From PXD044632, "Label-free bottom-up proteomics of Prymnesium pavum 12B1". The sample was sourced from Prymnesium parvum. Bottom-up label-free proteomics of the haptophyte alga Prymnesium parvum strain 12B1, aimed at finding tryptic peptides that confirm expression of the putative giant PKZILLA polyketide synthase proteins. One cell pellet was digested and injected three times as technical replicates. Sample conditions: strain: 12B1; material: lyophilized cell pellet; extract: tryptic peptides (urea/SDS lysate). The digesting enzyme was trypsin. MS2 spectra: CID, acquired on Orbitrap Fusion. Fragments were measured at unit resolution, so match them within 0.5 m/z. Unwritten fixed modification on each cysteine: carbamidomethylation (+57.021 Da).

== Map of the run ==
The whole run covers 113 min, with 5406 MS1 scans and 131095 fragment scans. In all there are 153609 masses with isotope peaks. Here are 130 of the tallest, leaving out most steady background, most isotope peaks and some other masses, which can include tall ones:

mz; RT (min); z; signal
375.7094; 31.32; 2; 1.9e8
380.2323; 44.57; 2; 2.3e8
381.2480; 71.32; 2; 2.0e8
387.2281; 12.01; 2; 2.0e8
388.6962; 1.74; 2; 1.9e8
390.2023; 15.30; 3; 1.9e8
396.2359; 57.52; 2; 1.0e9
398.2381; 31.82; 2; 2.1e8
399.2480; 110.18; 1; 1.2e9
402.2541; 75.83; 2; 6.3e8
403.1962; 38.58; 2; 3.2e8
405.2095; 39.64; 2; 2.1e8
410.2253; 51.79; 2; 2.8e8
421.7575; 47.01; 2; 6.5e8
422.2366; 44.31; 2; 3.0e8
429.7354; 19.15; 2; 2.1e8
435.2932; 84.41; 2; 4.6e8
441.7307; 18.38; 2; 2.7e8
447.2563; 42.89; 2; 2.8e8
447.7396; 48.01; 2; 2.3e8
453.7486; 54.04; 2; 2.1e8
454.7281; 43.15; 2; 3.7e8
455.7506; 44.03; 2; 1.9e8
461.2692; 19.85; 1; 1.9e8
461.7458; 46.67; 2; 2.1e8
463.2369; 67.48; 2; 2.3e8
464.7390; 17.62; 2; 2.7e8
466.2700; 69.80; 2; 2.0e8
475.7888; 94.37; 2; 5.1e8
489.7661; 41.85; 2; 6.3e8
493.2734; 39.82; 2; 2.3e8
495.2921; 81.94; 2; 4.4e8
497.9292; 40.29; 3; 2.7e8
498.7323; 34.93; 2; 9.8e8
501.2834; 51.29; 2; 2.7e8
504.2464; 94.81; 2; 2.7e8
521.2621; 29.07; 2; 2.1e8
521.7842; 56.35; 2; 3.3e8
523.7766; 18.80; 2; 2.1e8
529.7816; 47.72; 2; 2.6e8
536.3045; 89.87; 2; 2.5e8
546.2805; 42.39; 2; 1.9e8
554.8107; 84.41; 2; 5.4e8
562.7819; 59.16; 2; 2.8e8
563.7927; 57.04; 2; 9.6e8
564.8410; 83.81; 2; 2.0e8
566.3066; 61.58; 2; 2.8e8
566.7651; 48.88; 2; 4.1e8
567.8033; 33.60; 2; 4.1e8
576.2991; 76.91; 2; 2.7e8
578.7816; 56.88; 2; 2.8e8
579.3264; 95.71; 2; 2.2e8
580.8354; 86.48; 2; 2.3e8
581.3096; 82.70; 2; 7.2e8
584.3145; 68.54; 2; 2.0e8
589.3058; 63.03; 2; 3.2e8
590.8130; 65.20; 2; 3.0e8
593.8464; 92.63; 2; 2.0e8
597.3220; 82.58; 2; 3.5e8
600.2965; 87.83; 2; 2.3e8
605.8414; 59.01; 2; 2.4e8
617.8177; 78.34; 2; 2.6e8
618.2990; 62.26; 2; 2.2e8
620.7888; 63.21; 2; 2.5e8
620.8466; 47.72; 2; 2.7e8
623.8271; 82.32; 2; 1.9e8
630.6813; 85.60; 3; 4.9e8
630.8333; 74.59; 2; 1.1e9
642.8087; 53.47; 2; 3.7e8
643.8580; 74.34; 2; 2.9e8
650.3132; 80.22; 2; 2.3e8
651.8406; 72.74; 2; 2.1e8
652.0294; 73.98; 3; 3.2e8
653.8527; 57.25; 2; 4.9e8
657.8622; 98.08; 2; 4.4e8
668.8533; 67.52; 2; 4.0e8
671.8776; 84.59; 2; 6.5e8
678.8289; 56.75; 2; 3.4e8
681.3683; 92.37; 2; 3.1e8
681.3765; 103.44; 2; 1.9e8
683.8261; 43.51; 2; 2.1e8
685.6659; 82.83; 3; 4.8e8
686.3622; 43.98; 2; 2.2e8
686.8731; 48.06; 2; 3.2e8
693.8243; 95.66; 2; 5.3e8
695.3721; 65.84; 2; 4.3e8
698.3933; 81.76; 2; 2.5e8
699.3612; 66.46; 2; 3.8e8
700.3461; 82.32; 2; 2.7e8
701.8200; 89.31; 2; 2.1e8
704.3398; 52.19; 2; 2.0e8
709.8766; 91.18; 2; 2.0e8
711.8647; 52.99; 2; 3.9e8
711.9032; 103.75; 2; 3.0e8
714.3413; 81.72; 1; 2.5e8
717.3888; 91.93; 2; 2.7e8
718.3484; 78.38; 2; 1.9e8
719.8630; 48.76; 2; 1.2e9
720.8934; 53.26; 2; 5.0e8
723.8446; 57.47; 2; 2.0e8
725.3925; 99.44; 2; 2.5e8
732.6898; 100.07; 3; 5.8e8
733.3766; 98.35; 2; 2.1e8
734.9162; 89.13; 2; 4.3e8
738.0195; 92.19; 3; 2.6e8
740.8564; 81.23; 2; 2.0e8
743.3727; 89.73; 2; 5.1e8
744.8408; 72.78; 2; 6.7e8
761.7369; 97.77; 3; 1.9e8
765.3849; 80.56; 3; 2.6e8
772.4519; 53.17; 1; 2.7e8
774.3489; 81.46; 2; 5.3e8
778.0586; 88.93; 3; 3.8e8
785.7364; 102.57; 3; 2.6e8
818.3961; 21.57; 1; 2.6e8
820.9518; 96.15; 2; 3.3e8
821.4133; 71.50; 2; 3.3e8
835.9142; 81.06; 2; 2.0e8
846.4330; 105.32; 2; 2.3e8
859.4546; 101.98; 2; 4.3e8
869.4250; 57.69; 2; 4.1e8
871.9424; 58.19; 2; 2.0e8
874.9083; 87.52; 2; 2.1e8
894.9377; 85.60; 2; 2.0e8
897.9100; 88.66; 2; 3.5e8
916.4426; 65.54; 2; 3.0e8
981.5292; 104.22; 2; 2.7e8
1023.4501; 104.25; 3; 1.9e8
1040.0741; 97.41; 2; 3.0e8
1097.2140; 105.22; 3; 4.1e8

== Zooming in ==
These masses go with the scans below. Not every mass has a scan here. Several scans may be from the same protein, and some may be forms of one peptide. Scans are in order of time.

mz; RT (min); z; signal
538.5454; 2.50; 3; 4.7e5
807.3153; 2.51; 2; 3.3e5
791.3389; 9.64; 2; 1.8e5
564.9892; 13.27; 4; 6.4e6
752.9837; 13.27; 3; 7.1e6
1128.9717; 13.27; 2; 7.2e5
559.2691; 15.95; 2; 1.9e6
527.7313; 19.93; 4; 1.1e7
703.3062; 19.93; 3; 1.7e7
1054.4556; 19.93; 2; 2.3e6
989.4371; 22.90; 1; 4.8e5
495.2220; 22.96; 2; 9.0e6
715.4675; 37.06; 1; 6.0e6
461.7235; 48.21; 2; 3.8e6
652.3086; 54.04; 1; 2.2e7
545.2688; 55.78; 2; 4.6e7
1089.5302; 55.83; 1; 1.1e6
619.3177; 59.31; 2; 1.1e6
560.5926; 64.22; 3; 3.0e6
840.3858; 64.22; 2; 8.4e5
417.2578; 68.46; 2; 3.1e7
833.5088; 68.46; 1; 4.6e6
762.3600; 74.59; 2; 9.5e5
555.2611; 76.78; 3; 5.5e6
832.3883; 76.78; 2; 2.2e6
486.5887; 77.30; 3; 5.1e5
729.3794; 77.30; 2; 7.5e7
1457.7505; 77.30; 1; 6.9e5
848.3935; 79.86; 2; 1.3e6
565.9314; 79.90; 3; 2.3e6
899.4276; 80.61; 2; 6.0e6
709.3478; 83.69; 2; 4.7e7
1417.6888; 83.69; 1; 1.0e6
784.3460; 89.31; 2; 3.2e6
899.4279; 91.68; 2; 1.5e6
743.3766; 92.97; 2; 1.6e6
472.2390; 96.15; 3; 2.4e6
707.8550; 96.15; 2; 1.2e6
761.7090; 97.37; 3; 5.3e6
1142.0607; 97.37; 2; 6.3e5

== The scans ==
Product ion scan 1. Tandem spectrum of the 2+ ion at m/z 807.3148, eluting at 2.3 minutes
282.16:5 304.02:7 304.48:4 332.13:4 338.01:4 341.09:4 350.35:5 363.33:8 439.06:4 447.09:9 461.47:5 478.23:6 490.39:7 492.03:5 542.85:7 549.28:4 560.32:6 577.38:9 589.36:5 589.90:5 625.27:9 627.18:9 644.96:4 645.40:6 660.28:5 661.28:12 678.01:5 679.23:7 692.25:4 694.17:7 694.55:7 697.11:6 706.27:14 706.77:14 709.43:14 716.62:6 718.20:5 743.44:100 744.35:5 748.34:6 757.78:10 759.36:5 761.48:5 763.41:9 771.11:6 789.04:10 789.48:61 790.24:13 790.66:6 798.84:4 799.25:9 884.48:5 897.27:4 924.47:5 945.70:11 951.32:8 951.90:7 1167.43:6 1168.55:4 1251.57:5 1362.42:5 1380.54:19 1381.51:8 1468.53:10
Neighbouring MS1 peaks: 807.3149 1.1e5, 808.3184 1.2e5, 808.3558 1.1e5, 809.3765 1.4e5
Leading candidate: SDEDSEEKSDEESK 99%
Peak identities: 304.02 [a(3)], 332.13 [b(3)], 363.33 [y(3)], 447.09 [b(4)], 492.03 [y(4)], 589.36 [y(5)-H2O], 694.17 [y(6)], 706.77 [y(12)^2+], 799.25 [prec-NH3^2+], 951.32 [y(8)], 1167.43 [y(10)], 1168.55 [y(10) 13C], 1251.57 [b(11)], 1362.42 [b(12)-H2O], 1380.54 [b(12)], 1381.51 [b(12) 13C]

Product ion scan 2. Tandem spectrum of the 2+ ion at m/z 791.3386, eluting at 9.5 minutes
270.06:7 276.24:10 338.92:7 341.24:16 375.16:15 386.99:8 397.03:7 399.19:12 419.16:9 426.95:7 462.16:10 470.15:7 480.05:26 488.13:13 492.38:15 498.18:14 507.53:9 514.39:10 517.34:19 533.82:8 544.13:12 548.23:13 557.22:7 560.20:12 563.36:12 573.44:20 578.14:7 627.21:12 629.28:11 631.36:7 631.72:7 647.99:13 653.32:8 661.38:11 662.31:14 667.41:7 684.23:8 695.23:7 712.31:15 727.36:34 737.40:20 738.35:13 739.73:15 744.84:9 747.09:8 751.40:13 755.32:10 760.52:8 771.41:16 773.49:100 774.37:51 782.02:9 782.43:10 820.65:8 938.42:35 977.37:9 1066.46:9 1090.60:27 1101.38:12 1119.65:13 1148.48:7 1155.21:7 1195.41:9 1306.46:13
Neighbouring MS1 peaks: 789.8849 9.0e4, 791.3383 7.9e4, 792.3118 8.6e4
Leading candidate: SAEVEKSDEDSEEK 90%
Peak identities: 270.06 [b(3)-H2O], 276.24 [y(2)], 470.15 [y(8)^2+], 492.38 [y(4)], 498.18 [b(5)-H2O], 533.82 [y(9)^2+], 627.21 [b(6)-NH3], 647.99 [y(11)^2+], 712.31 [y(12)^2+], 782.43 [prec-H2O^2+], 938.42 [y(8)], 1066.46 [y(9)], 1090.60 [b(10)], 1195.41 [y(10)], 1306.46 [b(12)]

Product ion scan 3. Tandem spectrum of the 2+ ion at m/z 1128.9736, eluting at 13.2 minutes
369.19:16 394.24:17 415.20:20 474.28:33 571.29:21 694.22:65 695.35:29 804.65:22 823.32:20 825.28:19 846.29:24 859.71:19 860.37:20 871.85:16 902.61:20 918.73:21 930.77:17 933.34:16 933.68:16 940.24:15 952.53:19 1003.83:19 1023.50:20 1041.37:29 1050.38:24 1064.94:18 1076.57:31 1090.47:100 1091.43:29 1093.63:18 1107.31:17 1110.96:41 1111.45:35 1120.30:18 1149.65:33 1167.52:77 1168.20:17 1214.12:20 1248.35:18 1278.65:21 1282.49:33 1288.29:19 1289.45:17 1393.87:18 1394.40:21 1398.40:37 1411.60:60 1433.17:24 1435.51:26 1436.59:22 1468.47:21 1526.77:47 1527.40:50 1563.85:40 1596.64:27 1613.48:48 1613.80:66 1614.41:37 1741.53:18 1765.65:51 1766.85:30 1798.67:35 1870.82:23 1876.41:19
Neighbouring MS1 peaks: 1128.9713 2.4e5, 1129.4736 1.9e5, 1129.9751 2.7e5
Against scan 1, this peptide measures about 643.32 Da heavier. Shared peaks include that scan's y(6) and y(10). Shifted by that mass: that scan's b(4) to 1090.47 (b(10) here).
Leading candidate: SAEVEKSDEDSEEKSDEESK 99%
Peak identities: 369.19 [b(4)-H2O], 694.22 [y(6)], 695.35 [y(6) 13C], 846.29 [b(8)], 933.34 [y(8)-H2O], 1090.47 [b(10)], 1091.43 [b(10) 13C], 1120.30 [prec-H2O^2+], 1167.52 [y(10)], 1282.49 [y(11)], 1411.60 [y(12)], 1435.51 [b(13)], 1436.59 [b(13) 13C], 1526.77 [y(13)], 1563.85 [b(14)], 1596.64 [y(14)-NH3], 1613.80 [y(14)], 1741.53 [y(15)], 1765.65 [b(16)], 1870.82 [y(16)]

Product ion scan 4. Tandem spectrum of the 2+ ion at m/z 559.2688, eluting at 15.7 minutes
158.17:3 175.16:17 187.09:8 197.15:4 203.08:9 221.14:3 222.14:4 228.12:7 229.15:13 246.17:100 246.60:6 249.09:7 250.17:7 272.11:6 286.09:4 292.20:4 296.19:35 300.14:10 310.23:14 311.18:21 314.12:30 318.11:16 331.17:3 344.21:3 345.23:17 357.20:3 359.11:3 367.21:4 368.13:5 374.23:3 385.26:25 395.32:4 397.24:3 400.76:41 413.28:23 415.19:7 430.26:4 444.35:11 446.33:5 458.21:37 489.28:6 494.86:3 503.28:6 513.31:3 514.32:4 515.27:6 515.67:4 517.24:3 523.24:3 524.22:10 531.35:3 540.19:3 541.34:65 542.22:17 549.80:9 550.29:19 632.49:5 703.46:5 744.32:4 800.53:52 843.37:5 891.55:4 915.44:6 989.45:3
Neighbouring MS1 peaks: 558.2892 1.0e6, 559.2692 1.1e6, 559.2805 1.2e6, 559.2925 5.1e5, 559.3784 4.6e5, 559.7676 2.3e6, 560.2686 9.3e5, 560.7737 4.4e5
Leading candidate: SDDPAEEVKK 99%
Peak identities: 175.16 [a(2)], 203.08 [b(2)], 300.14 [b(3)-H2O], 318.11 [b(3)], 357.20 [y(3)-NH3], 374.23 [y(3)], 397.24 [b(4)-H2O], 400.76 [y(7)^2+], 415.19 [b(4)], 458.21 [y(8)^2+], 503.28 [y(4)], 550.29 [prec-H2O^2+], 632.49 [y(5)], 703.46 [y(6)], 744.32 [b(7)], 800.53 [y(7)], 843.37 [b(8)], 915.44 [y(8)]

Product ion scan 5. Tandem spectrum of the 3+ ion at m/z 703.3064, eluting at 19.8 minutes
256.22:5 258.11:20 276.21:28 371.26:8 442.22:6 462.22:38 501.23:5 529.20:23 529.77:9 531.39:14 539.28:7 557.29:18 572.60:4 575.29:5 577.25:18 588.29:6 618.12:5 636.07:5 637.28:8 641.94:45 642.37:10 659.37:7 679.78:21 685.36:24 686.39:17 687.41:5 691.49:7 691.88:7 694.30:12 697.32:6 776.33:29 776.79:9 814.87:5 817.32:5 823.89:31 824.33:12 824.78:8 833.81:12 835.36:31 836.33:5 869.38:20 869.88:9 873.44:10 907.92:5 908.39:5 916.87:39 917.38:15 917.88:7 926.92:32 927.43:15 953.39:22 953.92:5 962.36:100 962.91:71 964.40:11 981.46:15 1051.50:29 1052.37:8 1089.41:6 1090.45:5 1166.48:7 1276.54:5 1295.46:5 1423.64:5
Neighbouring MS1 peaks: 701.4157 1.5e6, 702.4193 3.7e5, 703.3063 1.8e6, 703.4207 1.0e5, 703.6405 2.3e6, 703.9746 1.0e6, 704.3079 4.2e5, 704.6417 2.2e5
Leading candidate: ALADADKKEDSEEEDGEEK 99%
Peak identities: 256.22 [b(3)], 258.11 [y(2)-H2O], 276.21 [y(2)], 371.26 [b(4)], 442.22 [b(5)], 462.22 [y(4)], 529.20 [b(10)^2+ or a(6)], 539.28 [b(6)-H2O], 557.29 [b(6)], 577.25 [y(5)], 637.28 [b(12)^2+], 641.94 [y(17)^3+], 679.78 [y(18)^3+], 685.36 [b(7)], 697.32 [prec-H2O^3+], 776.33 [y(13)^2+], 814.87 [b(15)-H2O^2+], 817.32 [y(7)-H2O], 823.89 [b(15)^2+], 833.81 [y(14)^2+], 835.36 [y(7)], 836.33 [y(7) 13C], 869.38 [y(15)^2+], 907.92 [b(17)-H2O^2+], 916.87 [b(17)^2+], 926.92 [y(16)^2+], 953.39 [y(17)-H2O^2+], 962.36 [y(17)^2+], 964.40 [y(8)], 981.46 [b(18)^2+], 1051.50 [y(9)], 1052.37 [y(9) 13C], 1166.48 [y(10)], 1295.46 [y(11)], 1423.64 [y(12)]

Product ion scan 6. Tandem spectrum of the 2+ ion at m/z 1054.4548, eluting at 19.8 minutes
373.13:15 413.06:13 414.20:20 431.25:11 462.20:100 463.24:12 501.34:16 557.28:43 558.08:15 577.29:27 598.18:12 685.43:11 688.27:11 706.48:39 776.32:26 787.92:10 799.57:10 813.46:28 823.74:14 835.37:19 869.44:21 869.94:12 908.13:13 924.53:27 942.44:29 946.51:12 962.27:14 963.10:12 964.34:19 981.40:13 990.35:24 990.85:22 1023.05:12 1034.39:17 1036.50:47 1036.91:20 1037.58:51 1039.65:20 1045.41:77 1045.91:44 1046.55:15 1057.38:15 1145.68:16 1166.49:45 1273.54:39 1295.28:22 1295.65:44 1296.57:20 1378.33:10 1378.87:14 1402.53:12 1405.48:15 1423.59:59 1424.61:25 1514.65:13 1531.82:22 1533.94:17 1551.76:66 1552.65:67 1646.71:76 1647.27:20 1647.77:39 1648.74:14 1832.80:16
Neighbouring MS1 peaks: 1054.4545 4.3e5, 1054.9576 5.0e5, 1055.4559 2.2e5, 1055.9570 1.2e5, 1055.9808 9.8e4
The same neutral mass as scan 5, at another charge and at about the same time. Recurring here: that scan's y(5), y(7), y(8), y(10), y(11), y(12), y(13)^2+ and y(15)^2+.
Leading candidate: ALADADKKEDSEEEDGEEK 99%
Peak identities: 414.20 [a(5)], 462.20 [y(4)], 463.24 [y(4) 13C], 557.28 [b(6)], 558.08 [b(6) 13C], 577.29 [y(5)], 685.43 [b(7)], 688.27 [y(6)-H2O], 706.48 [y(6)], 776.32 [y(13)^2+], 813.46 [b(8)], 835.37 [y(7)], 869.44 [y(15)^2+], 924.53 [b(9)-H2O], 942.44 [b(9)], 964.34 [y(8)], 981.40 [b(18)^2+], 1034.39 [y(9)-NH3], 1039.65 [b(10)-H2O], 1045.41 [prec-H2O^2+], 1057.38 [b(10)], 1166.49 [y(10)], 1273.54 [b(12)], 1295.65 [y(11)], 1296.57 [y(11) 13C], 1402.53 [b(13)], 1423.59 [y(12)], 1424.61 [y(12) 13C], 1514.65 [b(14)-NH3], 1531.82 [b(14)], 1551.76 [y(13)], 1552.65 [y(13) 13C], 1646.71 [b(15)], 1832.80 [b(17)]

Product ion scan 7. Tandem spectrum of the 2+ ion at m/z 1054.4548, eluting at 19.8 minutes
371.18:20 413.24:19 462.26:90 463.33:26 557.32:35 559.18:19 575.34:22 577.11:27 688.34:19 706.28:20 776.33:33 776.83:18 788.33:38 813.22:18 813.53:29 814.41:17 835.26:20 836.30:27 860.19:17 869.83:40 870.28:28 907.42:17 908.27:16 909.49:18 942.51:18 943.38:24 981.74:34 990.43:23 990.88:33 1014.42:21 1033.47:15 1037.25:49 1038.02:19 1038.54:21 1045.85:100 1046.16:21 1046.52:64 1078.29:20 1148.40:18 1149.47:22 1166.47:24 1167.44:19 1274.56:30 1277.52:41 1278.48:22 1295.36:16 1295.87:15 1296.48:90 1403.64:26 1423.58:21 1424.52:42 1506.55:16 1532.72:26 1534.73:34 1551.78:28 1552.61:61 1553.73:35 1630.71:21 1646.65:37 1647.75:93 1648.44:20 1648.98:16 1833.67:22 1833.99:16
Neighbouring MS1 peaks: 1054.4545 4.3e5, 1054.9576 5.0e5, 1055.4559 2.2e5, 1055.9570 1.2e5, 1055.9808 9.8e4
The same precursor as scan 6 and at about the same time. Shared peaks include that scan's y(6), y(7), y(10), y(11), y(12), y(13), y(13)^2+ and y(15)^2+.
Leading candidate: ALADADKKEDSEEEDGEEK 99%
Peak identities: 371.18 [b(4)], 462.26 [y(4)], 463.33 [y(4) 13C], 557.32 [b(6)], 559.18 [y(5)-H2O], 577.11 [y(5)], 688.34 [y(6)-H2O], 706.28 [y(6)], 776.33 [y(13)^2+], 813.53 [b(8)], 814.41 [b(8) 13C], 835.26 [y(7)], 869.83 [y(15)^2+], 942.51 [b(9)], 981.74 [b(18)^2+], 1033.47 [y(9)-H2O], 1045.85 [prec-H2O^2+], 1148.40 [y(10)-H2O], 1149.47 [y(10)-NH3], 1166.47 [y(10)], 1167.44 [y(10) 13C], 1295.36 [y(11)], 1423.58 [y(12)], 1551.78 [y(13)], 1646.65 [b(15)]

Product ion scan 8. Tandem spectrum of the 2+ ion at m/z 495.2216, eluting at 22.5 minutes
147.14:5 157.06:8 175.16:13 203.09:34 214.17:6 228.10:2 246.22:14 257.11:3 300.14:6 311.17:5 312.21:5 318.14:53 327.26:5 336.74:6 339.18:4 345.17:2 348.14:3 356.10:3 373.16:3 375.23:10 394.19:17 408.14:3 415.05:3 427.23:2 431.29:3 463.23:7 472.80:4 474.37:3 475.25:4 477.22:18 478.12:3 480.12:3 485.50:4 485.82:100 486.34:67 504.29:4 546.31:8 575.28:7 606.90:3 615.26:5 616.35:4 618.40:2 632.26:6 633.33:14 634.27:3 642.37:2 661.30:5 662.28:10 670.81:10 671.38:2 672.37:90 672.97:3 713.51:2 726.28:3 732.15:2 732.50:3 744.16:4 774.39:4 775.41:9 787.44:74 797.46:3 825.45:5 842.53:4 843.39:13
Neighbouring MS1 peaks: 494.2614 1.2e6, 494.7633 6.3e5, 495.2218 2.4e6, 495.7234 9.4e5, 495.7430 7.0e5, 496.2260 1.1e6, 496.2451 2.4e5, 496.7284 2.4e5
Relative to scan 4, the neutral mass is about 128.09 Da lighter. Shared peaks include scan 4's b(2), b(3) and b(8). Moved by the same mass: that scan's y(3) to 246.22 (y(2) here), y(4) to 375.23 (y(3) here), y(5) to 504.29 (y(4) here), y(6) to 575.28 (y(5) here), y(7) to 672.37 (y(6) here).
Leading candidate: SDDPAEEVK 99%
Peak identities: 147.14 [y(1)], 175.16 [a(2)], 203.09 [b(2)], 246.22 [y(2)], 300.14 [b(3)-H2O], 318.14 [b(3)], 375.23 [y(3)], 394.19 [y(7)^2+], 485.82 [prec-H2O^2+], 504.29 [y(4)], 575.28 [y(5)], 615.26 [b(6)], 672.37 [y(6)], 726.28 [b(7)-H2O], 787.44 [y(7)], 825.45 [b(8)-H2O], 843.39 [b(8)]

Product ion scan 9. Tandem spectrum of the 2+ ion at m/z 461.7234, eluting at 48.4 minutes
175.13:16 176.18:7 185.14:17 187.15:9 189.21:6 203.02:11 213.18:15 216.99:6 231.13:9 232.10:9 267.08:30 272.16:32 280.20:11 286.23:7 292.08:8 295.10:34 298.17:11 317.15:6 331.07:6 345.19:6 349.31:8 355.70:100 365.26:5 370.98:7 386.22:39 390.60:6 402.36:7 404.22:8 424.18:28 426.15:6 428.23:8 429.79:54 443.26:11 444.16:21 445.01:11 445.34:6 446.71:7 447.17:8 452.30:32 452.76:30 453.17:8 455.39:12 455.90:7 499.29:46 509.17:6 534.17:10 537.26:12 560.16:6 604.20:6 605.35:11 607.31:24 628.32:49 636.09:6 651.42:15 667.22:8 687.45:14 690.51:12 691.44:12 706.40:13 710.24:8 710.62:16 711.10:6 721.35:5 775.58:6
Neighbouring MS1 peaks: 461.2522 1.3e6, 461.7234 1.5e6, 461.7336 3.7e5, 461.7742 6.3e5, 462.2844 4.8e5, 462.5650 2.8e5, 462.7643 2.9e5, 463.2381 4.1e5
Leading candidate: M[Oxidation]FEINPR 99%
Peak identities: 175.13 [y(1)], 267.08 [a(2)], 272.16 [y(2)], 295.10 [b(2)], 386.22 [y(3)], 424.18 [b(3)], 452.76 [prec-H2O^2+], 499.29 [y(4)], 537.26 [b(4)], 628.32 [y(5)], 651.42 [b(5)]

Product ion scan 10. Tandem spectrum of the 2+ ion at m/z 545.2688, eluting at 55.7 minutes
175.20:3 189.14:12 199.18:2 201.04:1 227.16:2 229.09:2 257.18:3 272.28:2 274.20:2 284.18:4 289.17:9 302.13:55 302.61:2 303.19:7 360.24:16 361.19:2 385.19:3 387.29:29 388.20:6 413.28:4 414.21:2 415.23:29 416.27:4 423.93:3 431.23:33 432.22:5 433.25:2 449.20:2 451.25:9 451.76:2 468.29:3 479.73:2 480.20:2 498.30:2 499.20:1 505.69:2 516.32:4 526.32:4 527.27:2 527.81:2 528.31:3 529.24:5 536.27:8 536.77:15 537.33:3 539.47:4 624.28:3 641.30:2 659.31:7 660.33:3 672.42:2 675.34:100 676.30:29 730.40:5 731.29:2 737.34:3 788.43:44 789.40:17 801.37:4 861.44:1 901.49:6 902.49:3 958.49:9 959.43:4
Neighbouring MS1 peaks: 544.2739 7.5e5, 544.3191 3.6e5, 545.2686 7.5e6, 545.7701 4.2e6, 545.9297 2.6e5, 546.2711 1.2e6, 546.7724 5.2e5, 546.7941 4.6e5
Leading candidate: MGLIEDAANR 99%
Peak identities: 175.20 [y(1)], 189.14 [b(2)], 274.20 [a(3)], 284.18 [b(3)-H2O], 289.17 [y(2)], 302.13 [b(3)], 360.24 [y(3)], 361.19 [y(3) 13C], 387.29 [a(4)], 413.28 [y(4)-H2O], 415.23 [b(4)], 416.27 [b(4) 13C], 431.23 [y(4)], 432.22 [y(4) 13C], 451.25 [y(8)^2+], 479.73 [y(9)^2+], 516.32 [a(5)], 526.32 [b(5)-H2O], 528.31 [y(5)-H2O], 529.24 [y(5)-NH3], 536.27 [prec-H2O^2+], 641.30 [b(6)-H2O], 659.31 [b(6)], 660.33 [b(6) 13C], 675.34 [y(6)], 676.30 [y(6) 13C], 730.40 [b(7)], 731.29 [b(7) 13C], 788.43 [y(7)], 789.40 [y(7) 13C], 801.37 [b(8)], 901.49 [y(8)], 902.49 [y(8) 13C], 958.49 [y(9)], 959.43 [y(9) 13C]

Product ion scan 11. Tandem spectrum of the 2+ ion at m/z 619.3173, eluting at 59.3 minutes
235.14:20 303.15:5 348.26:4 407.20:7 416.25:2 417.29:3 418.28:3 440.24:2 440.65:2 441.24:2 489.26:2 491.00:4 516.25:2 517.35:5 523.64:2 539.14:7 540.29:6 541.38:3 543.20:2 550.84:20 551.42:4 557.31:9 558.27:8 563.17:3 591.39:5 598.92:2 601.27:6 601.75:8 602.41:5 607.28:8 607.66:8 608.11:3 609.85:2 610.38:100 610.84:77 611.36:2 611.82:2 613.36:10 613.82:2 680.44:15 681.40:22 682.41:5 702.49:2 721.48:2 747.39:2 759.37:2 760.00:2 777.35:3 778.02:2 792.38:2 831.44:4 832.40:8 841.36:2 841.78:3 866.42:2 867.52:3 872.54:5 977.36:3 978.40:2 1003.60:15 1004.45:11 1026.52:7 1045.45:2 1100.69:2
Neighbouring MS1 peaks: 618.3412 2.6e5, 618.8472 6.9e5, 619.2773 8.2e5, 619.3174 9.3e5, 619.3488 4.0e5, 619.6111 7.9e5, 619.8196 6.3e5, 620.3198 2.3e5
Leading candidate: HPMLIELNDR 95%
Peak identities: 235.14 [b(2)], 348.26 [b(3)-H2O], 517.35 [y(4)], 550.84 [y(9)^2+], 610.38 [prec-H2O^2+], 721.48 [b(6)], 759.37 [y(6)], 872.54 [y(7)], 1003.60 [y(8)], 1004.45 [y(8) 13C], 1100.69 [y(9)]

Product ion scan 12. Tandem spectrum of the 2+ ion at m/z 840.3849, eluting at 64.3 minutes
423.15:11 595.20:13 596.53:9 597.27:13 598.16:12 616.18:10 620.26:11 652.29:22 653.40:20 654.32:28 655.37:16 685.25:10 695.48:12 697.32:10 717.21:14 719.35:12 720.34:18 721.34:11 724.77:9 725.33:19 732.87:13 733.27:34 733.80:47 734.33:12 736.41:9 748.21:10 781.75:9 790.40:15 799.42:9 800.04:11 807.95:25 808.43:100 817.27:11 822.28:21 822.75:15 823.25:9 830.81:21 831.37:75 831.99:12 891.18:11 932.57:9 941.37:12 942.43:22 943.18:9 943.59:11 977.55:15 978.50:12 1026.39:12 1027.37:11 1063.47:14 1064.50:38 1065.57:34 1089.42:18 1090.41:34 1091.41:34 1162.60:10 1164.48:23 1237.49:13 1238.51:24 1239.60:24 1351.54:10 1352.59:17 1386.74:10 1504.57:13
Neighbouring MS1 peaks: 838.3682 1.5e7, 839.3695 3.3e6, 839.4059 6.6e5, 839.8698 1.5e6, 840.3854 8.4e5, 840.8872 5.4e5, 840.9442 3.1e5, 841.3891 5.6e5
Leading candidate: SQAFADQSKFEFM[Oxidation]K 90%
Peak identities: 423.15 [y(3)-H2O], 620.26 [b(6)], 697.32 [y(11)^2+], 717.21 [y(5)], 733.27 [y(12)^2+], 748.21 [b(7)], 817.27 [b(8)-H2O], 831.37 [prec-H2O^2+], 932.57 [y(7)], 1239.60 [b(11)], 1386.74 [b(12)]

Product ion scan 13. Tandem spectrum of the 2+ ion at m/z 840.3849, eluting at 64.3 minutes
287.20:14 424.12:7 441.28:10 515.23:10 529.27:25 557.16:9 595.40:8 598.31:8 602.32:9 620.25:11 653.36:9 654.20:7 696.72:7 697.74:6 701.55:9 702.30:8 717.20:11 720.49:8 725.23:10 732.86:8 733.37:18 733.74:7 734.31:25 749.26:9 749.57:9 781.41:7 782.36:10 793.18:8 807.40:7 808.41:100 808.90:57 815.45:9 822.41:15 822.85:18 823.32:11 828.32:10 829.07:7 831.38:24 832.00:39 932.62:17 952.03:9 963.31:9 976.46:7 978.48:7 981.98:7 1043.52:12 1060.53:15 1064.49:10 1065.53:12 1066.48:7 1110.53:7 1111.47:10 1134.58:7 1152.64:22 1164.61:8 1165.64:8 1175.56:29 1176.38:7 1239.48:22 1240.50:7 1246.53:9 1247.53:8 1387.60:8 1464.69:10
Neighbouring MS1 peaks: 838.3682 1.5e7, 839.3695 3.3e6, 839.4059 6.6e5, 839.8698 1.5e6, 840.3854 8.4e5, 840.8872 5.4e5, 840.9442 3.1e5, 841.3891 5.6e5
Same precursor as scan 12 and at about the same time. Recurring here: scan 12's b(6), b(11), y(5), y(7) and y(12)^2+.
Leading candidate: SQAFADQSKFEFM[Oxidation]K 99%
Peak identities: 287.20 [b(3)], 424.12 [y(3)-NH3], 441.28 [y(3)], 602.32 [b(6)-H2O], 620.25 [b(6)], 717.20 [y(5)], 732.86 [y(12)^2+], 807.40 [a(8)], 828.32 [y(6)-NH3], 831.38 [prec-H2O^2+], 932.62 [y(7)], 963.31 [b(9)], 1043.52 [y(8)-NH3], 1060.53 [y(8)], 1110.53 [b(10)], 1175.56 [y(9)], 1176.38 [y(9) 13C], 1239.48 [b(11)], 1240.50 [b(11) 13C], 1246.53 [y(10)], 1247.53 [y(10) 13C], 1464.69 [y(12)]

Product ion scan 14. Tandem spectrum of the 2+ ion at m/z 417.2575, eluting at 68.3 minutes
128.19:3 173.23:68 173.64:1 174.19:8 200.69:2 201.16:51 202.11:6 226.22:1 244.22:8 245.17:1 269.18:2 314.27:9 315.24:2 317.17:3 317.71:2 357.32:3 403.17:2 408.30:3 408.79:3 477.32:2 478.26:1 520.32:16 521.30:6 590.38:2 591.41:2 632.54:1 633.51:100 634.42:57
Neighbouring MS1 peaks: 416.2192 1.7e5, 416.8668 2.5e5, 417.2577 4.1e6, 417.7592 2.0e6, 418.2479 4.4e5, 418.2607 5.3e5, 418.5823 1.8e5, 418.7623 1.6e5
Leading candidate: SILYIPK 99%
Peak identities: 173.23 [a(2)], 201.16 [b(2)], 244.22 [y(2)], 314.27 [b(3)], 317.17 [y(5)^2+], 357.32 [y(3)], 408.30 [prec-H2O^2+], 477.32 [b(4)], 520.32 [y(4)], 521.30 [y(4) 13C], 590.38 [b(5)], 633.51 [y(5)]

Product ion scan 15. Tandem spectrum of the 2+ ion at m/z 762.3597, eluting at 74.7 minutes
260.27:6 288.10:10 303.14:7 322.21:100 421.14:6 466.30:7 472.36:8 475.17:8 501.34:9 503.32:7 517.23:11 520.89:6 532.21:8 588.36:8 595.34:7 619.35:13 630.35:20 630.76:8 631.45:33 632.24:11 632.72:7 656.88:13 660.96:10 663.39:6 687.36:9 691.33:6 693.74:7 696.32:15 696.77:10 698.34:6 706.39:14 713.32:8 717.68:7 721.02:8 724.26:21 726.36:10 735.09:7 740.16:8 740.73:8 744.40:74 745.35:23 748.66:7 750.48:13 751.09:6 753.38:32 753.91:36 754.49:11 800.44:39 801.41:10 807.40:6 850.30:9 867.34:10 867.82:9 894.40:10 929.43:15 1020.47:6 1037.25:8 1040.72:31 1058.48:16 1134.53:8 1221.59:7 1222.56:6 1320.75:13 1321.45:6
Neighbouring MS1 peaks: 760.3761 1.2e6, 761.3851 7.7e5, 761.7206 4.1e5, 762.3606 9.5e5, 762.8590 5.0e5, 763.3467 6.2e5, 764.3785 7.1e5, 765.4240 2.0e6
Leading candidate: SGDKEIGLEEYVAN 99%
Peak identities: 260.27 [b(3)], 303.14 [y(3)], 466.30 [y(4)], 517.23 [b(5)], 595.34 [y(5)], 630.35 [b(6)], 632.72 [y(11)^2+], 660.96 [b(12)^2+], 687.36 [b(7)], 696.32 [b(13)^2+], 706.39 [y(6)-H2O], 724.26 [y(6)], 753.38 [prec-H2O^2+], 800.44 [b(8)], 801.41 [b(8) 13C], 894.40 [y(8)], 929.43 [b(9)], 1058.48 [b(10)], 1221.59 [b(11)], 1222.56 [b(11) 13C], 1320.75 [b(12)]

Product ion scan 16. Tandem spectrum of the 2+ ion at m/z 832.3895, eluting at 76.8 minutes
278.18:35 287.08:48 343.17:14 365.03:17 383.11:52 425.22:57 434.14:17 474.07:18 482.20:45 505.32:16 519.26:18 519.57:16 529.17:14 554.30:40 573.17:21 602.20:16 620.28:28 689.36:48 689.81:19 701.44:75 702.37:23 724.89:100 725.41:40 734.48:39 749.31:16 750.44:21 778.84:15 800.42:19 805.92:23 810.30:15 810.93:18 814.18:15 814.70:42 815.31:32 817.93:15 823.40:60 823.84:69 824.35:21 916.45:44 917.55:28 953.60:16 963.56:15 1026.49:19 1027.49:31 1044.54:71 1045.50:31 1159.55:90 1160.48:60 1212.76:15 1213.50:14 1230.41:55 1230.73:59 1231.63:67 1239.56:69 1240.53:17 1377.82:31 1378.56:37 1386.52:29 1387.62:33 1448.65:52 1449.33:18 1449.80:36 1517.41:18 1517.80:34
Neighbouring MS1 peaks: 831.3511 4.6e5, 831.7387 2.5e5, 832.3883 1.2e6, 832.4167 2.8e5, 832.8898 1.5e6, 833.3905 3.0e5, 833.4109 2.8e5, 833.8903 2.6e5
Relative to scan 12, this peptide measures about 15.99 Da lighter. The peaks in common include that scan's b(6), b(11) and b(12). Moved by the same mass, divided by the ion's charge: scan 12's y(5) to 701.44, y(7) to 916.45, y(11)^2+ to 689.36, y(12)^2+ to 724.89.
Leading candidate: SQAFADQSKFEFMK 99%
Peak identities: 278.18 [y(2)], 287.08 [b(3)], 425.22 [y(3)], 434.14 [b(4)], 482.20 [b(9)^2+], 505.32 [b(5)], 554.30 [y(4)], 602.20 [b(6)-H2O], 620.28 [b(6)], 689.36 [y(11)^2+], 701.44 [y(5)], 702.37 [y(5) 13C], 724.89 [y(12)^2+], 823.40 [prec-H2O^2+], 916.45 [y(7)], 917.55 [y(7) 13C], 963.56 [b(9)], 1026.49 [y(8)-H2O], 1044.54 [y(8)], 1045.50 [y(8) 13C], 1159.55 [y(9)], 1160.48 [y(9) 13C], 1213.50 [y(10)-NH3], 1230.73 [y(10)], 1239.56 [b(11)], 1240.53 [b(11) 13C], 1377.82 [y(11)], 1386.52 [b(12)], 1448.65 [y(12)], 1517.80 [b(13)]

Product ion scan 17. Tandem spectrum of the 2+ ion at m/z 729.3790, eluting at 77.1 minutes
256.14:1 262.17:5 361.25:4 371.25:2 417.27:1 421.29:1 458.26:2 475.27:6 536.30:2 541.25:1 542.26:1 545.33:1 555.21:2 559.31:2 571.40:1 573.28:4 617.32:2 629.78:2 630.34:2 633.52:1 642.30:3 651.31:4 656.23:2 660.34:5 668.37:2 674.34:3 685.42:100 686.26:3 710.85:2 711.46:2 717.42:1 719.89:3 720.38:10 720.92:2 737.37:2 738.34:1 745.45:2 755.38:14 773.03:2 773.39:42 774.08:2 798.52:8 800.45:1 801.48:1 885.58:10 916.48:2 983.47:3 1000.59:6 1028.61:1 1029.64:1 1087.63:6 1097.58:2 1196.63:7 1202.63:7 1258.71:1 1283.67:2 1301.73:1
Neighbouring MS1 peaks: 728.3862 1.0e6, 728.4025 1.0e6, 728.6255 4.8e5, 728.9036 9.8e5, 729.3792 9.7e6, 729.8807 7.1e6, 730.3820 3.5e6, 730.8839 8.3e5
Leading candidate: GVVDSDSLPLNVSR 99%
Peak identities: 262.17 [y(2)], 361.25 [y(3)], 475.27 [y(4)], 573.28 [b(6)], 642.30 [b(7)-H2O], 651.31 [y(12)^2+], 660.34 [b(7)], 685.42 [y(6)], 686.26 [y(6) 13C], 720.38 [prec-H2O^2+], 745.45 [a(8)], 755.38 [b(8)-H2O], 773.39 [b(8)], 798.52 [y(7)], 885.58 [y(8)], 1000.59 [y(9)], 1087.63 [y(10)], 1097.58 [b(11)], 1196.63 [b(12)], 1202.63 [y(11)]

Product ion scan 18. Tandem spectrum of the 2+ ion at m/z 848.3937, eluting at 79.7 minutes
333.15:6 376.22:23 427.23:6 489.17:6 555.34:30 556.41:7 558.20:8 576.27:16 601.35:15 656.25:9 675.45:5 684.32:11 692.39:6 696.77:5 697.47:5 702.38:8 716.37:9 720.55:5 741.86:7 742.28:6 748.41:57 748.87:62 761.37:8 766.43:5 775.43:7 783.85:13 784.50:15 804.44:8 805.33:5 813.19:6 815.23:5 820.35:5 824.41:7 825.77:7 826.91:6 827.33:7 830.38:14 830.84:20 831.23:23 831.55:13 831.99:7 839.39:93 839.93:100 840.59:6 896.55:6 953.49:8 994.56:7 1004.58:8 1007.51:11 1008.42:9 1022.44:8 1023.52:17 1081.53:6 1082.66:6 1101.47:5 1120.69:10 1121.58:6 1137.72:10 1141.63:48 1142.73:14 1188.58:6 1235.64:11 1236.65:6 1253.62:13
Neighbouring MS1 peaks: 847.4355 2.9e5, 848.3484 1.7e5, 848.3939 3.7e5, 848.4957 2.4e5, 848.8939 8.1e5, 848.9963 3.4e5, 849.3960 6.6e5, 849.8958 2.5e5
Leading candidate: EAPYDLYQDYYKK 99%
Peak identities: 558.20 [b(5)-H2O], 576.27 [b(5)], 601.35 [y(4)], 716.37 [y(5)], 748.41 [y(11)^2+], 783.85 [y(12)^2+], 824.41 [a(7)], 839.39 [prec-H2O^2+], 1007.51 [y(7)], 1120.69 [y(8)], 1121.58 [y(8) 13C], 1235.64 [y(9)], 1236.65 [y(9) 13C]

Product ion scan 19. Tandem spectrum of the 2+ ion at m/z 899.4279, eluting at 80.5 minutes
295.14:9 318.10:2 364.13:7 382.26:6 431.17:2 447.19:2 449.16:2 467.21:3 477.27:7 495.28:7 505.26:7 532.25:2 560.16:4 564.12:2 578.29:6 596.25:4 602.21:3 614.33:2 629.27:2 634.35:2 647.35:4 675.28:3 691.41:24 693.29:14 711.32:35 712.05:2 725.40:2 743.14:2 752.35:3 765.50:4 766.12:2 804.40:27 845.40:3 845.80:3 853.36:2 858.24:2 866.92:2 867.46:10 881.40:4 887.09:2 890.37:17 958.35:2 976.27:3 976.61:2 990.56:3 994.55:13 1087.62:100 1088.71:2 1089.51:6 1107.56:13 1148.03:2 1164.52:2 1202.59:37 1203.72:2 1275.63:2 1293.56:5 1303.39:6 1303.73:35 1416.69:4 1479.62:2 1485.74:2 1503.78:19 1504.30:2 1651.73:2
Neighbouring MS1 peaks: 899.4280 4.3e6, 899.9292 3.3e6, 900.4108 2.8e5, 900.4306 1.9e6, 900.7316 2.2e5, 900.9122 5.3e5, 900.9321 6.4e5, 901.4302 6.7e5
Leading candidate: FM[Oxidation]SLTDPSVLGEGETAK 99%
Peak identities: 295.14 [b(2)], 364.13 [b(3)-H2O], 382.26 [b(3)], 467.21 [a(4)], 477.27 [b(4)-H2O], 495.28 [b(4)], 505.26 [y(5)], 578.29 [b(5)-H2O], 596.25 [b(5)], 634.35 [y(6)], 691.41 [y(7)], 693.29 [b(6)-H2O], 711.32 [b(6)], 752.35 [y(15)^2+], 804.40 [y(8)], 867.46 [a(8)], 890.37 [prec-H2O^2+], 990.56 [y(10)], 994.55 [b(9)], 1087.62 [y(11)], 1088.71 [y(11) 13C], 1089.51 [b(10)-H2O], 1107.56 [b(10)], 1164.52 [b(11)], 1202.59 [y(12)], 1203.72 [y(12) 13C], 1275.63 [b(12)-H2O], 1293.56 [b(12)], 1303.73 [y(13)], 1416.69 [y(14)], 1485.74 [y(15)-H2O], 1503.78 [y(15)], 1651.73 [b(16)]

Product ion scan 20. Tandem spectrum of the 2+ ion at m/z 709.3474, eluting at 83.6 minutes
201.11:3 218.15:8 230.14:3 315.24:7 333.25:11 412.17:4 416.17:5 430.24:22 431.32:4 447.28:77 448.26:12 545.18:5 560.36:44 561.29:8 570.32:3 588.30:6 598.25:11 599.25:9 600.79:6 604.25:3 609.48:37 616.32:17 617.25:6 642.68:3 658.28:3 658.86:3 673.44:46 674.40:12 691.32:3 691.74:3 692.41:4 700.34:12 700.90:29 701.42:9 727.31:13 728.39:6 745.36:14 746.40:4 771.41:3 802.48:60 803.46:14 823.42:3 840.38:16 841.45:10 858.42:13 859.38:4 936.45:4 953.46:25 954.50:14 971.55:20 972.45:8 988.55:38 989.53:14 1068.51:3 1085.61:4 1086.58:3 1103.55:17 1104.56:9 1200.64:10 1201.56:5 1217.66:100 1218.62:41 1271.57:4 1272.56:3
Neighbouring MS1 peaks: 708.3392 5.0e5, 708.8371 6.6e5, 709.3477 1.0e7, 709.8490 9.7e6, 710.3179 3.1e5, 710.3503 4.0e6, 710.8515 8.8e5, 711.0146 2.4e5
Leading candidate: TVNDWELINDAK 99%
Peak identities: 218.15 [y(2)], 333.25 [y(3)], 412.17 [b(4)-H2O], 430.24 [b(4)], 431.32 [b(4) 13C], 447.28 [y(4)], 448.26 [y(4) 13C], 560.36 [y(5)], 561.29 [y(5) 13C], 588.30 [a(5)], 598.25 [b(5)-H2O], 609.48 [y(10)^2+], 616.32 [b(5)], 617.25 [b(5) 13C], 658.86 [y(11)^2+], 673.44 [y(6)], 674.40 [y(6) 13C], 700.34 [prec-H2O^2+], 727.31 [b(6)-H2O], 745.36 [b(6)], 746.40 [b(6) 13C], 802.48 [y(7)], 803.46 [y(7) 13C], 840.38 [b(7)-H2O], 858.42 [b(7)], 859.38 [b(7) 13C], 953.46 [b(8)-H2O], 971.55 [b(8)], 972.45 [b(8) 13C], 988.55 [y(8)], 989.53 [y(8) 13C], 1068.51 [b(9)-NH3], 1103.55 [y(9)], 1104.56 [y(9) 13C], 1200.64 [b(10)], 1201.56 [b(10) 13C], 1217.66 [y(10)], 1218.62 [y(10) 13C], 1271.57 [b(11)], 1272.56 [b(11) 13C]

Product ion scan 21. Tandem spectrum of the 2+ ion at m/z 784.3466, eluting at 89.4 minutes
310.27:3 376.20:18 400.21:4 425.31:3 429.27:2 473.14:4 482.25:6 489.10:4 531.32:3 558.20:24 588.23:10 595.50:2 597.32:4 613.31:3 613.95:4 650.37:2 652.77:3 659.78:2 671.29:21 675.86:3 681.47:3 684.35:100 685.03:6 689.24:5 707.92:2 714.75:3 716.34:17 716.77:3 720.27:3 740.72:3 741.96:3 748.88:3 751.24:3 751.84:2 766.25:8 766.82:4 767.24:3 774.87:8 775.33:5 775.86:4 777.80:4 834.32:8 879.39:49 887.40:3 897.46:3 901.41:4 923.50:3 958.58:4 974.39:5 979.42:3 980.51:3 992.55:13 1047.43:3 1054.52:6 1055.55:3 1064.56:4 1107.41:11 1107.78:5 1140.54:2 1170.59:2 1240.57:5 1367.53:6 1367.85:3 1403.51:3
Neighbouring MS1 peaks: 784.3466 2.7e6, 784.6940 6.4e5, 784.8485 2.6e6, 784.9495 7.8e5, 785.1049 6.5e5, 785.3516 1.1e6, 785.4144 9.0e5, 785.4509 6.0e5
Relative to scan 18, this peptide measures about 128.09 Da lighter. Moved by the same mass: scan 18's y(4) to 473.14 (y(3) here), y(5) to 588.23 (y(4) here), y(7) to 879.39 (y(6) here), y(8) to 992.55 (y(7) here), y(9) to 1107.41 (y(8) here).
Leading candidate: EAPYDLYQDYYK 99%
Peak identities: 310.27 [y(2)], 473.14 [y(3)], 558.20 [b(5)-H2O], 588.23 [y(4)], 671.29 [b(6)-H2O], 684.35 [y(10)^2+], 689.24 [b(6)], 716.34 [y(5)], 834.32 [b(7)-H2O], 879.39 [y(6)], 974.39 [y(7)-H2O], 992.55 [y(7)], 1107.41 [y(8)], 1240.57 [b(10)-H2O], 1367.53 [y(10)], 1403.51 [b(11)-H2O]

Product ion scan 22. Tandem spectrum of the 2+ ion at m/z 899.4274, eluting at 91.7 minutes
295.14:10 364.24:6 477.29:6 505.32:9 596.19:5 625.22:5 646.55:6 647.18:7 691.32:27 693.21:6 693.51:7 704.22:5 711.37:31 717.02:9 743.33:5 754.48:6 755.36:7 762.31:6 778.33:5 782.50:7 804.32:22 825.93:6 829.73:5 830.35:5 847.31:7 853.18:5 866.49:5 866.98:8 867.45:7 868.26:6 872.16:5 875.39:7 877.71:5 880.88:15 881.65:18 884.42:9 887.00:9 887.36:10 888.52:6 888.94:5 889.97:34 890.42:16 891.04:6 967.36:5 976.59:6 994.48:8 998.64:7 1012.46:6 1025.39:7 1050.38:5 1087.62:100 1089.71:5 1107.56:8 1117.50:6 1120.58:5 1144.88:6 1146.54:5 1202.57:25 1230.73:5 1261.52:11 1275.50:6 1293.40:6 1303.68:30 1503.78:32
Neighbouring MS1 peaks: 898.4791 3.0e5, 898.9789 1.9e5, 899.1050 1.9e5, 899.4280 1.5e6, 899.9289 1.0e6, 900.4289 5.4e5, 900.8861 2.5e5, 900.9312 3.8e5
The same precursor as scan 19, but 11 min later. The peaks in common include that scan's b(10), y(5), y(7), y(8), y(11), y(12), y(13) and y(15).
Leading candidate: FM[Oxidation]SLTDPSVLGEGETAK 99%
Peak identities: 295.14 [b(2)], 364.24 [b(3)-H2O], 477.29 [b(4)-H2O], 505.32 [y(5)], 596.19 [b(5)], 691.32 [y(7)], 711.37 [b(6)], 804.32 [y(8)], 825.93 [y(16)^2+], 867.45 [a(8)], 889.97 [prec-H2O^2+], 976.59 [b(9)-H2O], 994.48 [b(9)], 1087.62 [y(11)], 1107.56 [b(10)], 1146.54 [b(11)-H2O], 1202.57 [y(12)], 1303.68 [y(13)], 1503.78 [y(15)]

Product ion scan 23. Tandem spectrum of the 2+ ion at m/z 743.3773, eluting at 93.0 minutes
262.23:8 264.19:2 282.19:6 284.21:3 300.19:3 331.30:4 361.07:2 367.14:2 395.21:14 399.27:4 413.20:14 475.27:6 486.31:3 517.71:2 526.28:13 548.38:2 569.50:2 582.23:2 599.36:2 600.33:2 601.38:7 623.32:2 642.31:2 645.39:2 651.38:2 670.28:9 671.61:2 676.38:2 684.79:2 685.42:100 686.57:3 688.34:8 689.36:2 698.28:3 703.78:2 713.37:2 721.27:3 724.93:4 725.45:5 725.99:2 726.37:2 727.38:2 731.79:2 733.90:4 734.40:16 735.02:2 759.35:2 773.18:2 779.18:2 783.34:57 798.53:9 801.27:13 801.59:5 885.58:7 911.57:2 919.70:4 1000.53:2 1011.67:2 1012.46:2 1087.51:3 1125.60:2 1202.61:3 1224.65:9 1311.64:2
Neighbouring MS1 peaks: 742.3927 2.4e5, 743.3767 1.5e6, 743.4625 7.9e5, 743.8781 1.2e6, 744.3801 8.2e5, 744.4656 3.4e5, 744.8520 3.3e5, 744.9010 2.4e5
Against scan 17, this peptide measures about 28.00 Da heavier. The peaks in common include that scan's y(4), y(6), y(7), y(8), y(9), y(10), y(11) and y(12)^2+. Moved by the same mass: that scan's b(6) to 601.38, b(7) to 688.34, b(8) to 801.27, b(11) to 1125.60, b(12) to 1224.65.
Leading candidate: [Formyl]-GVVDSDSLPLNVSR 85%; or other 15%
Peak identities: 262.23 [y(2)], 284.21 [b(3)], 399.27 [b(4)], 475.27 [y(4)], 486.31 [b(5)], 601.38 [b(6)], 651.38 [y(12)^2+], 670.28 [b(7)-H2O], 685.42 [y(6)], 686.57 [y(6) 13C], 688.34 [b(7)], 689.36 [b(7) 13C], 734.40 [prec-H2O^2+], 783.34 [b(8)-H2O], 798.53 [y(7)], 801.27 [b(8)], 885.58 [y(8)], 1000.53 [y(9)], 1087.51 [y(10)], 1125.60 [b(11)], 1202.61 [y(11)], 1224.65 [b(12)], 1311.64 [b(13)]

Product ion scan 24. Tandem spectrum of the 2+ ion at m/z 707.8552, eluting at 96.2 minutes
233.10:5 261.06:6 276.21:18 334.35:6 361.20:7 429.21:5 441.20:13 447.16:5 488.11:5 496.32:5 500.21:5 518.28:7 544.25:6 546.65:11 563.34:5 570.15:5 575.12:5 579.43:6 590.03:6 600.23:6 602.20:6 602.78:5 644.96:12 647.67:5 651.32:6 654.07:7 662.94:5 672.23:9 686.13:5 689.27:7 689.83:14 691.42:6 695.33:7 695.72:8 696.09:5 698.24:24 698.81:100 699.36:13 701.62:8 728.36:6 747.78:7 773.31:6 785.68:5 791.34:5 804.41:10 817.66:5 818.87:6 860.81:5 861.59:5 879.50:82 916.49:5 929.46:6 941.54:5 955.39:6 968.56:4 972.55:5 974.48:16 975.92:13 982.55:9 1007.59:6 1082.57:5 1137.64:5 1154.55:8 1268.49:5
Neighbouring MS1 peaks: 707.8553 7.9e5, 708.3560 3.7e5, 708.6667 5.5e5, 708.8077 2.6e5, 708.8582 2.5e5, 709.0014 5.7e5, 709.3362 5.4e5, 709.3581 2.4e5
Leading candidate: EMFKPLLDYMK 99%
Peak identities: 233.10 [a(2)], 261.06 [b(2)], 441.20 [y(3)], 518.28 [b(4)-H2O], 651.32 [y(5)-H2O], 698.81 [prec-H2O^2+], 728.36 [b(6)-H2O], 879.50 [y(7)], 974.48 [b(8)], 1007.59 [y(8)], 1154.55 [y(9)], 1268.49 [b(10)]

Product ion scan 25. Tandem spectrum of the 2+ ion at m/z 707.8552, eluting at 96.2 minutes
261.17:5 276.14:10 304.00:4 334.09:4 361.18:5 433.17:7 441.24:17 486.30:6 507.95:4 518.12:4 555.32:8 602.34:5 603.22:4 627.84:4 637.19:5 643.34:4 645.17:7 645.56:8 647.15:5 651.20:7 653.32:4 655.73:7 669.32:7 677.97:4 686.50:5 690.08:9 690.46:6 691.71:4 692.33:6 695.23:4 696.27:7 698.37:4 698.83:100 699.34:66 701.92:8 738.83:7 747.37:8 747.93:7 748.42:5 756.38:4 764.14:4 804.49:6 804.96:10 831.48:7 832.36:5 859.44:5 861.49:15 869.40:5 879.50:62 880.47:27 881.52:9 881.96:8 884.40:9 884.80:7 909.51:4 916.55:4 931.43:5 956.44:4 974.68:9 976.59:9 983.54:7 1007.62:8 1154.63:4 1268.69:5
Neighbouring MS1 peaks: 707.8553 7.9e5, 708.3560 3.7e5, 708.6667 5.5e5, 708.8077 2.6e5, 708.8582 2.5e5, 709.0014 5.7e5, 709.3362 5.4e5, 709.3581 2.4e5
The same precursor as scan 24 and at about the same time. Shared peaks include scan 24's b(8), y(3), y(7), y(8) and y(9).
Leading candidate: EMFKPLLDYMK 99%
Peak identities: 441.24 [y(3)], 643.34 [y(10)^2+], 669.32 [y(5)], 698.83 [prec-H2O^2+], 831.48 [a(7)], 859.44 [b(7)], 861.49 [y(7)-H2O], 879.50 [y(7)], 880.47 [y(7) 13C], 956.44 [b(8)-H2O], 974.68 [b(8)], 1007.62 [y(8)], 1154.63 [y(9)]

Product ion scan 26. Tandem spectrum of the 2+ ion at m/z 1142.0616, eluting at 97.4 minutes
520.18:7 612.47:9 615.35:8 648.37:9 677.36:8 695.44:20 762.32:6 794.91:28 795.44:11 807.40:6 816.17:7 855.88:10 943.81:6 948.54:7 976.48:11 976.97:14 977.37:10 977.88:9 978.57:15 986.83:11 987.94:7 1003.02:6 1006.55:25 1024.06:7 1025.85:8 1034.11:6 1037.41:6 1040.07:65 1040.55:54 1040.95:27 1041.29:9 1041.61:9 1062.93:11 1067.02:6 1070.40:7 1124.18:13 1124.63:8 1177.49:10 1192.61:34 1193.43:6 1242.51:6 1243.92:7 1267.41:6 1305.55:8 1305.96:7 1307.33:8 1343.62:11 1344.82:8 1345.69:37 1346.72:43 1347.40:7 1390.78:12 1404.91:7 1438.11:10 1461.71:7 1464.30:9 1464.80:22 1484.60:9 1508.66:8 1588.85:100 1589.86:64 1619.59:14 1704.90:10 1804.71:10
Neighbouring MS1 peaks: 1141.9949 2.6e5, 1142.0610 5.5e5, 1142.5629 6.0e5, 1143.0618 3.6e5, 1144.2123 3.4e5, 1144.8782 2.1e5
Leading candidate: FMSLTDPSVLGEGETAKLEMK 90%
Peak identities: 520.18 [y(4)], 648.37 [y(5)], 677.36 [b(6)-H2O], 695.44 [b(6)], 794.91 [y(15)^2+], 978.57 [b(9)], 1003.02 [y(19)^2+], 1006.55 [y(9)], 1192.61 [y(11)], 1193.43 [y(11) 13C], 1305.55 [y(12)], 1588.85 [y(15)], 1589.86 [y(15) 13C]

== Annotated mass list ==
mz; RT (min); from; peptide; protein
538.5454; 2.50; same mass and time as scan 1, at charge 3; SDEDSEEKSDEESK; Histidine kinase/HSP90-like ATPase domain-containing protein (A0AB34ICA3)
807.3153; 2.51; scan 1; SDEDSEEKSDEESK; Histidine kinase/HSP90-like ATPase domain-containing protein (A0AB34ICA3)
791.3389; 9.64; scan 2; SAEVEKSDEDSEEK; Histidine kinase/HSP90-like ATPase domain-containing protein (A0AB34ICA3)
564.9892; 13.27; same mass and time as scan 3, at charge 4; SAEVEKSDEDSEEKSDEESK; Histidine kinase/HSP90-like ATPase domain-containing protein (A0AB34ICA3)
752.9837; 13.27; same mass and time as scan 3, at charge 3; SAEVEKSDEDSEEKSDEESK; Histidine kinase/HSP90-like ATPase domain-containing protein (A0AB34ICA3)
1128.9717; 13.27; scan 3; SAEVEKSDEDSEEKSDEESK; Histidine kinase/HSP90-like ATPase domain-containing protein (A0AB34ICA3)
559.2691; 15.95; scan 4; SDDPAEEVKK; Histidine kinase/HSP90-like ATPase domain-containing protein (A0AB34ICA3)
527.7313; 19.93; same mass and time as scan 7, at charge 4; ALADADKKEDSEEEDGEEK; Histidine kinase/HSP90-like ATPase domain-containing protein (A0AB34ICA3)
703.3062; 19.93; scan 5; ALADADKKEDSEEEDGEEK; Histidine kinase/HSP90-like ATPase domain-containing protein (A0AB34ICA3)
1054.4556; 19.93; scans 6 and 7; ALADADKKEDSEEEDGEEK; Histidine kinase/HSP90-like ATPase domain-containing protein (A0AB34ICA3)
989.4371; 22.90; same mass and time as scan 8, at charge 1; SDDPAEEVK; Histidine kinase/HSP90-like ATPase domain-containing protein (A0AB34ICA3)
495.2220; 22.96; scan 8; SDDPAEEVK; Histidine kinase/HSP90-like ATPase domain-containing protein (A0AB34ICA3)
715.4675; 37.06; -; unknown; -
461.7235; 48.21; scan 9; M[Oxidation]FEINPR; Histidine kinase/HSP90-like ATPase domain-containing protein (A0AB34ICA3)
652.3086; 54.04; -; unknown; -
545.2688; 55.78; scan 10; MGLIEDAANR; Histidine kinase/HSP90-like ATPase domain-containing protein (A0AB34ICA3)
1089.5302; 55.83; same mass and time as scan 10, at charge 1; MGLIEDAANR; Histidine kinase/HSP90-like ATPase domain-containing protein (A0AB34ICA3)
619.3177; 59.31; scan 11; HPMLIELNDR; Histidine kinase/HSP90-like ATPase domain-containing protein (A0AB34ICA3)
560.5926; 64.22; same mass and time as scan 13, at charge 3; SQAFADQSKFEFM[Oxidation]K; Histidine kinase/HSP90-like ATPase domain-containing protein (A0AB34ICA3)
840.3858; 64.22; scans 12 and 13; SQAFADQSKFEFM[Oxidation]K; Histidine kinase/HSP90-like ATPase domain-containing protein (A0AB34ICA3)
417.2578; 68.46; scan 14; SILYIPK; Histidine kinase/HSP90-like ATPase domain-containing protein (A0AB34ICA3)
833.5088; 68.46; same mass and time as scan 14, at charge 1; SILYIPK; Histidine kinase/HSP90-like ATPase domain-containing protein (A0AB34ICA3)
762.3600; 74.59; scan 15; SGDKEIGLEEYVAN; Histidine kinase/HSP90-like ATPase domain-containing protein (A0AB34ICA3)
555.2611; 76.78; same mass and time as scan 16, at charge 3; SQAFADQSKFEFMK; Histidine kinase/HSP90-like ATPase domain-containing protein (A0AB34ICA3)
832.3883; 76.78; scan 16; SQAFADQSKFEFMK; Histidine kinase/HSP90-like ATPase domain-containing protein (A0AB34ICA3)
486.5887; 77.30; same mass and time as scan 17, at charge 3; GVVDSDSLPLNVSR; Histidine kinase/HSP90-like ATPase domain-containing protein (A0AB34ICA3)
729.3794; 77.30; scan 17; GVVDSDSLPLNVSR; Histidine kinase/HSP90-like ATPase domain-containing protein (A0AB34ICA3)
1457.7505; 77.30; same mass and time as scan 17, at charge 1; GVVDSDSLPLNVSR; Histidine kinase/HSP90-like ATPase domain-containing protein (A0AB34ICA3)
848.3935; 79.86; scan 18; EAPYDLYQDYYKK; Histidine kinase/HSP90-like ATPase domain-containing protein (A0AB34ICA3)
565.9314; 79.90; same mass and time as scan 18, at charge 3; EAPYDLYQDYYKK; Histidine kinase/HSP90-like ATPase domain-containing protein (A0AB34ICA3)
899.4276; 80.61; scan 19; FM[Oxidation]SLTDPSVLGEGETAK; Histidine kinase/HSP90-like ATPase domain-containing protein (A0AB34ICA3)
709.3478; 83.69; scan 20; TVNDWELINDAK; Histidine kinase/HSP90-like ATPase domain-containing protein (A0AB34ICA3)
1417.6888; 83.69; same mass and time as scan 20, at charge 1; TVNDWELINDAK; Histidine kinase/HSP90-like ATPase domain-containing protein (A0AB34ICA3)
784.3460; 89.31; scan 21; EAPYDLYQDYYK; Histidine kinase/HSP90-like ATPase domain-containing protein (A0AB34ICA3)
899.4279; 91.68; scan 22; FM[Oxidation]SLTDPSVLGEGETAK; Histidine kinase/HSP90-like ATPase domain-containing protein (A0AB34ICA3)
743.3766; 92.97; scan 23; [Formyl]-GVVDSDSLPLNVSR; Histidine kinase/HSP90-like ATPase domain-containing protein (A0AB34ICA3)
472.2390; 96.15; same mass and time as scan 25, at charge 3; EMFKPLLDYMK; Histidine kinase/HSP90-like ATPase domain-containing protein (A0AB34ICA3)
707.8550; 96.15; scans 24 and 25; EMFKPLLDYMK; Histidine kinase/HSP90-like ATPase domain-containing protein (A0AB34ICA3)
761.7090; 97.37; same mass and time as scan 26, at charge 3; FMSLTDPSVLGEGETAKLEMK; Histidine kinase/HSP90-like ATPase domain-containing protein (A0AB34ICA3)
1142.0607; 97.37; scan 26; FMSLTDPSVLGEGETAKLEMK; Histidine kinase/HSP90-like ATPase domain-containing protein (A0AB34ICA3)

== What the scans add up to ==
- Scans 1, 2, 3, 4, 5, 6, 7, 8, 9, 10, 11, 12, 13, 14, 15, 16, 17, 18, 19, 20, 21, 22, 23, 24, 25 and 26: 19 peptides of Histidine kinase/HSP90-like ATPase domain-containing protein (AB1Y20_016656, A0AB34ICA3). These scans cover residues 36-45, 92-112, 306-317, 362-381, 411-424, 450-488, 502-511, 525-538, 621-631, 671-684 and 688-704 of its 789 residues.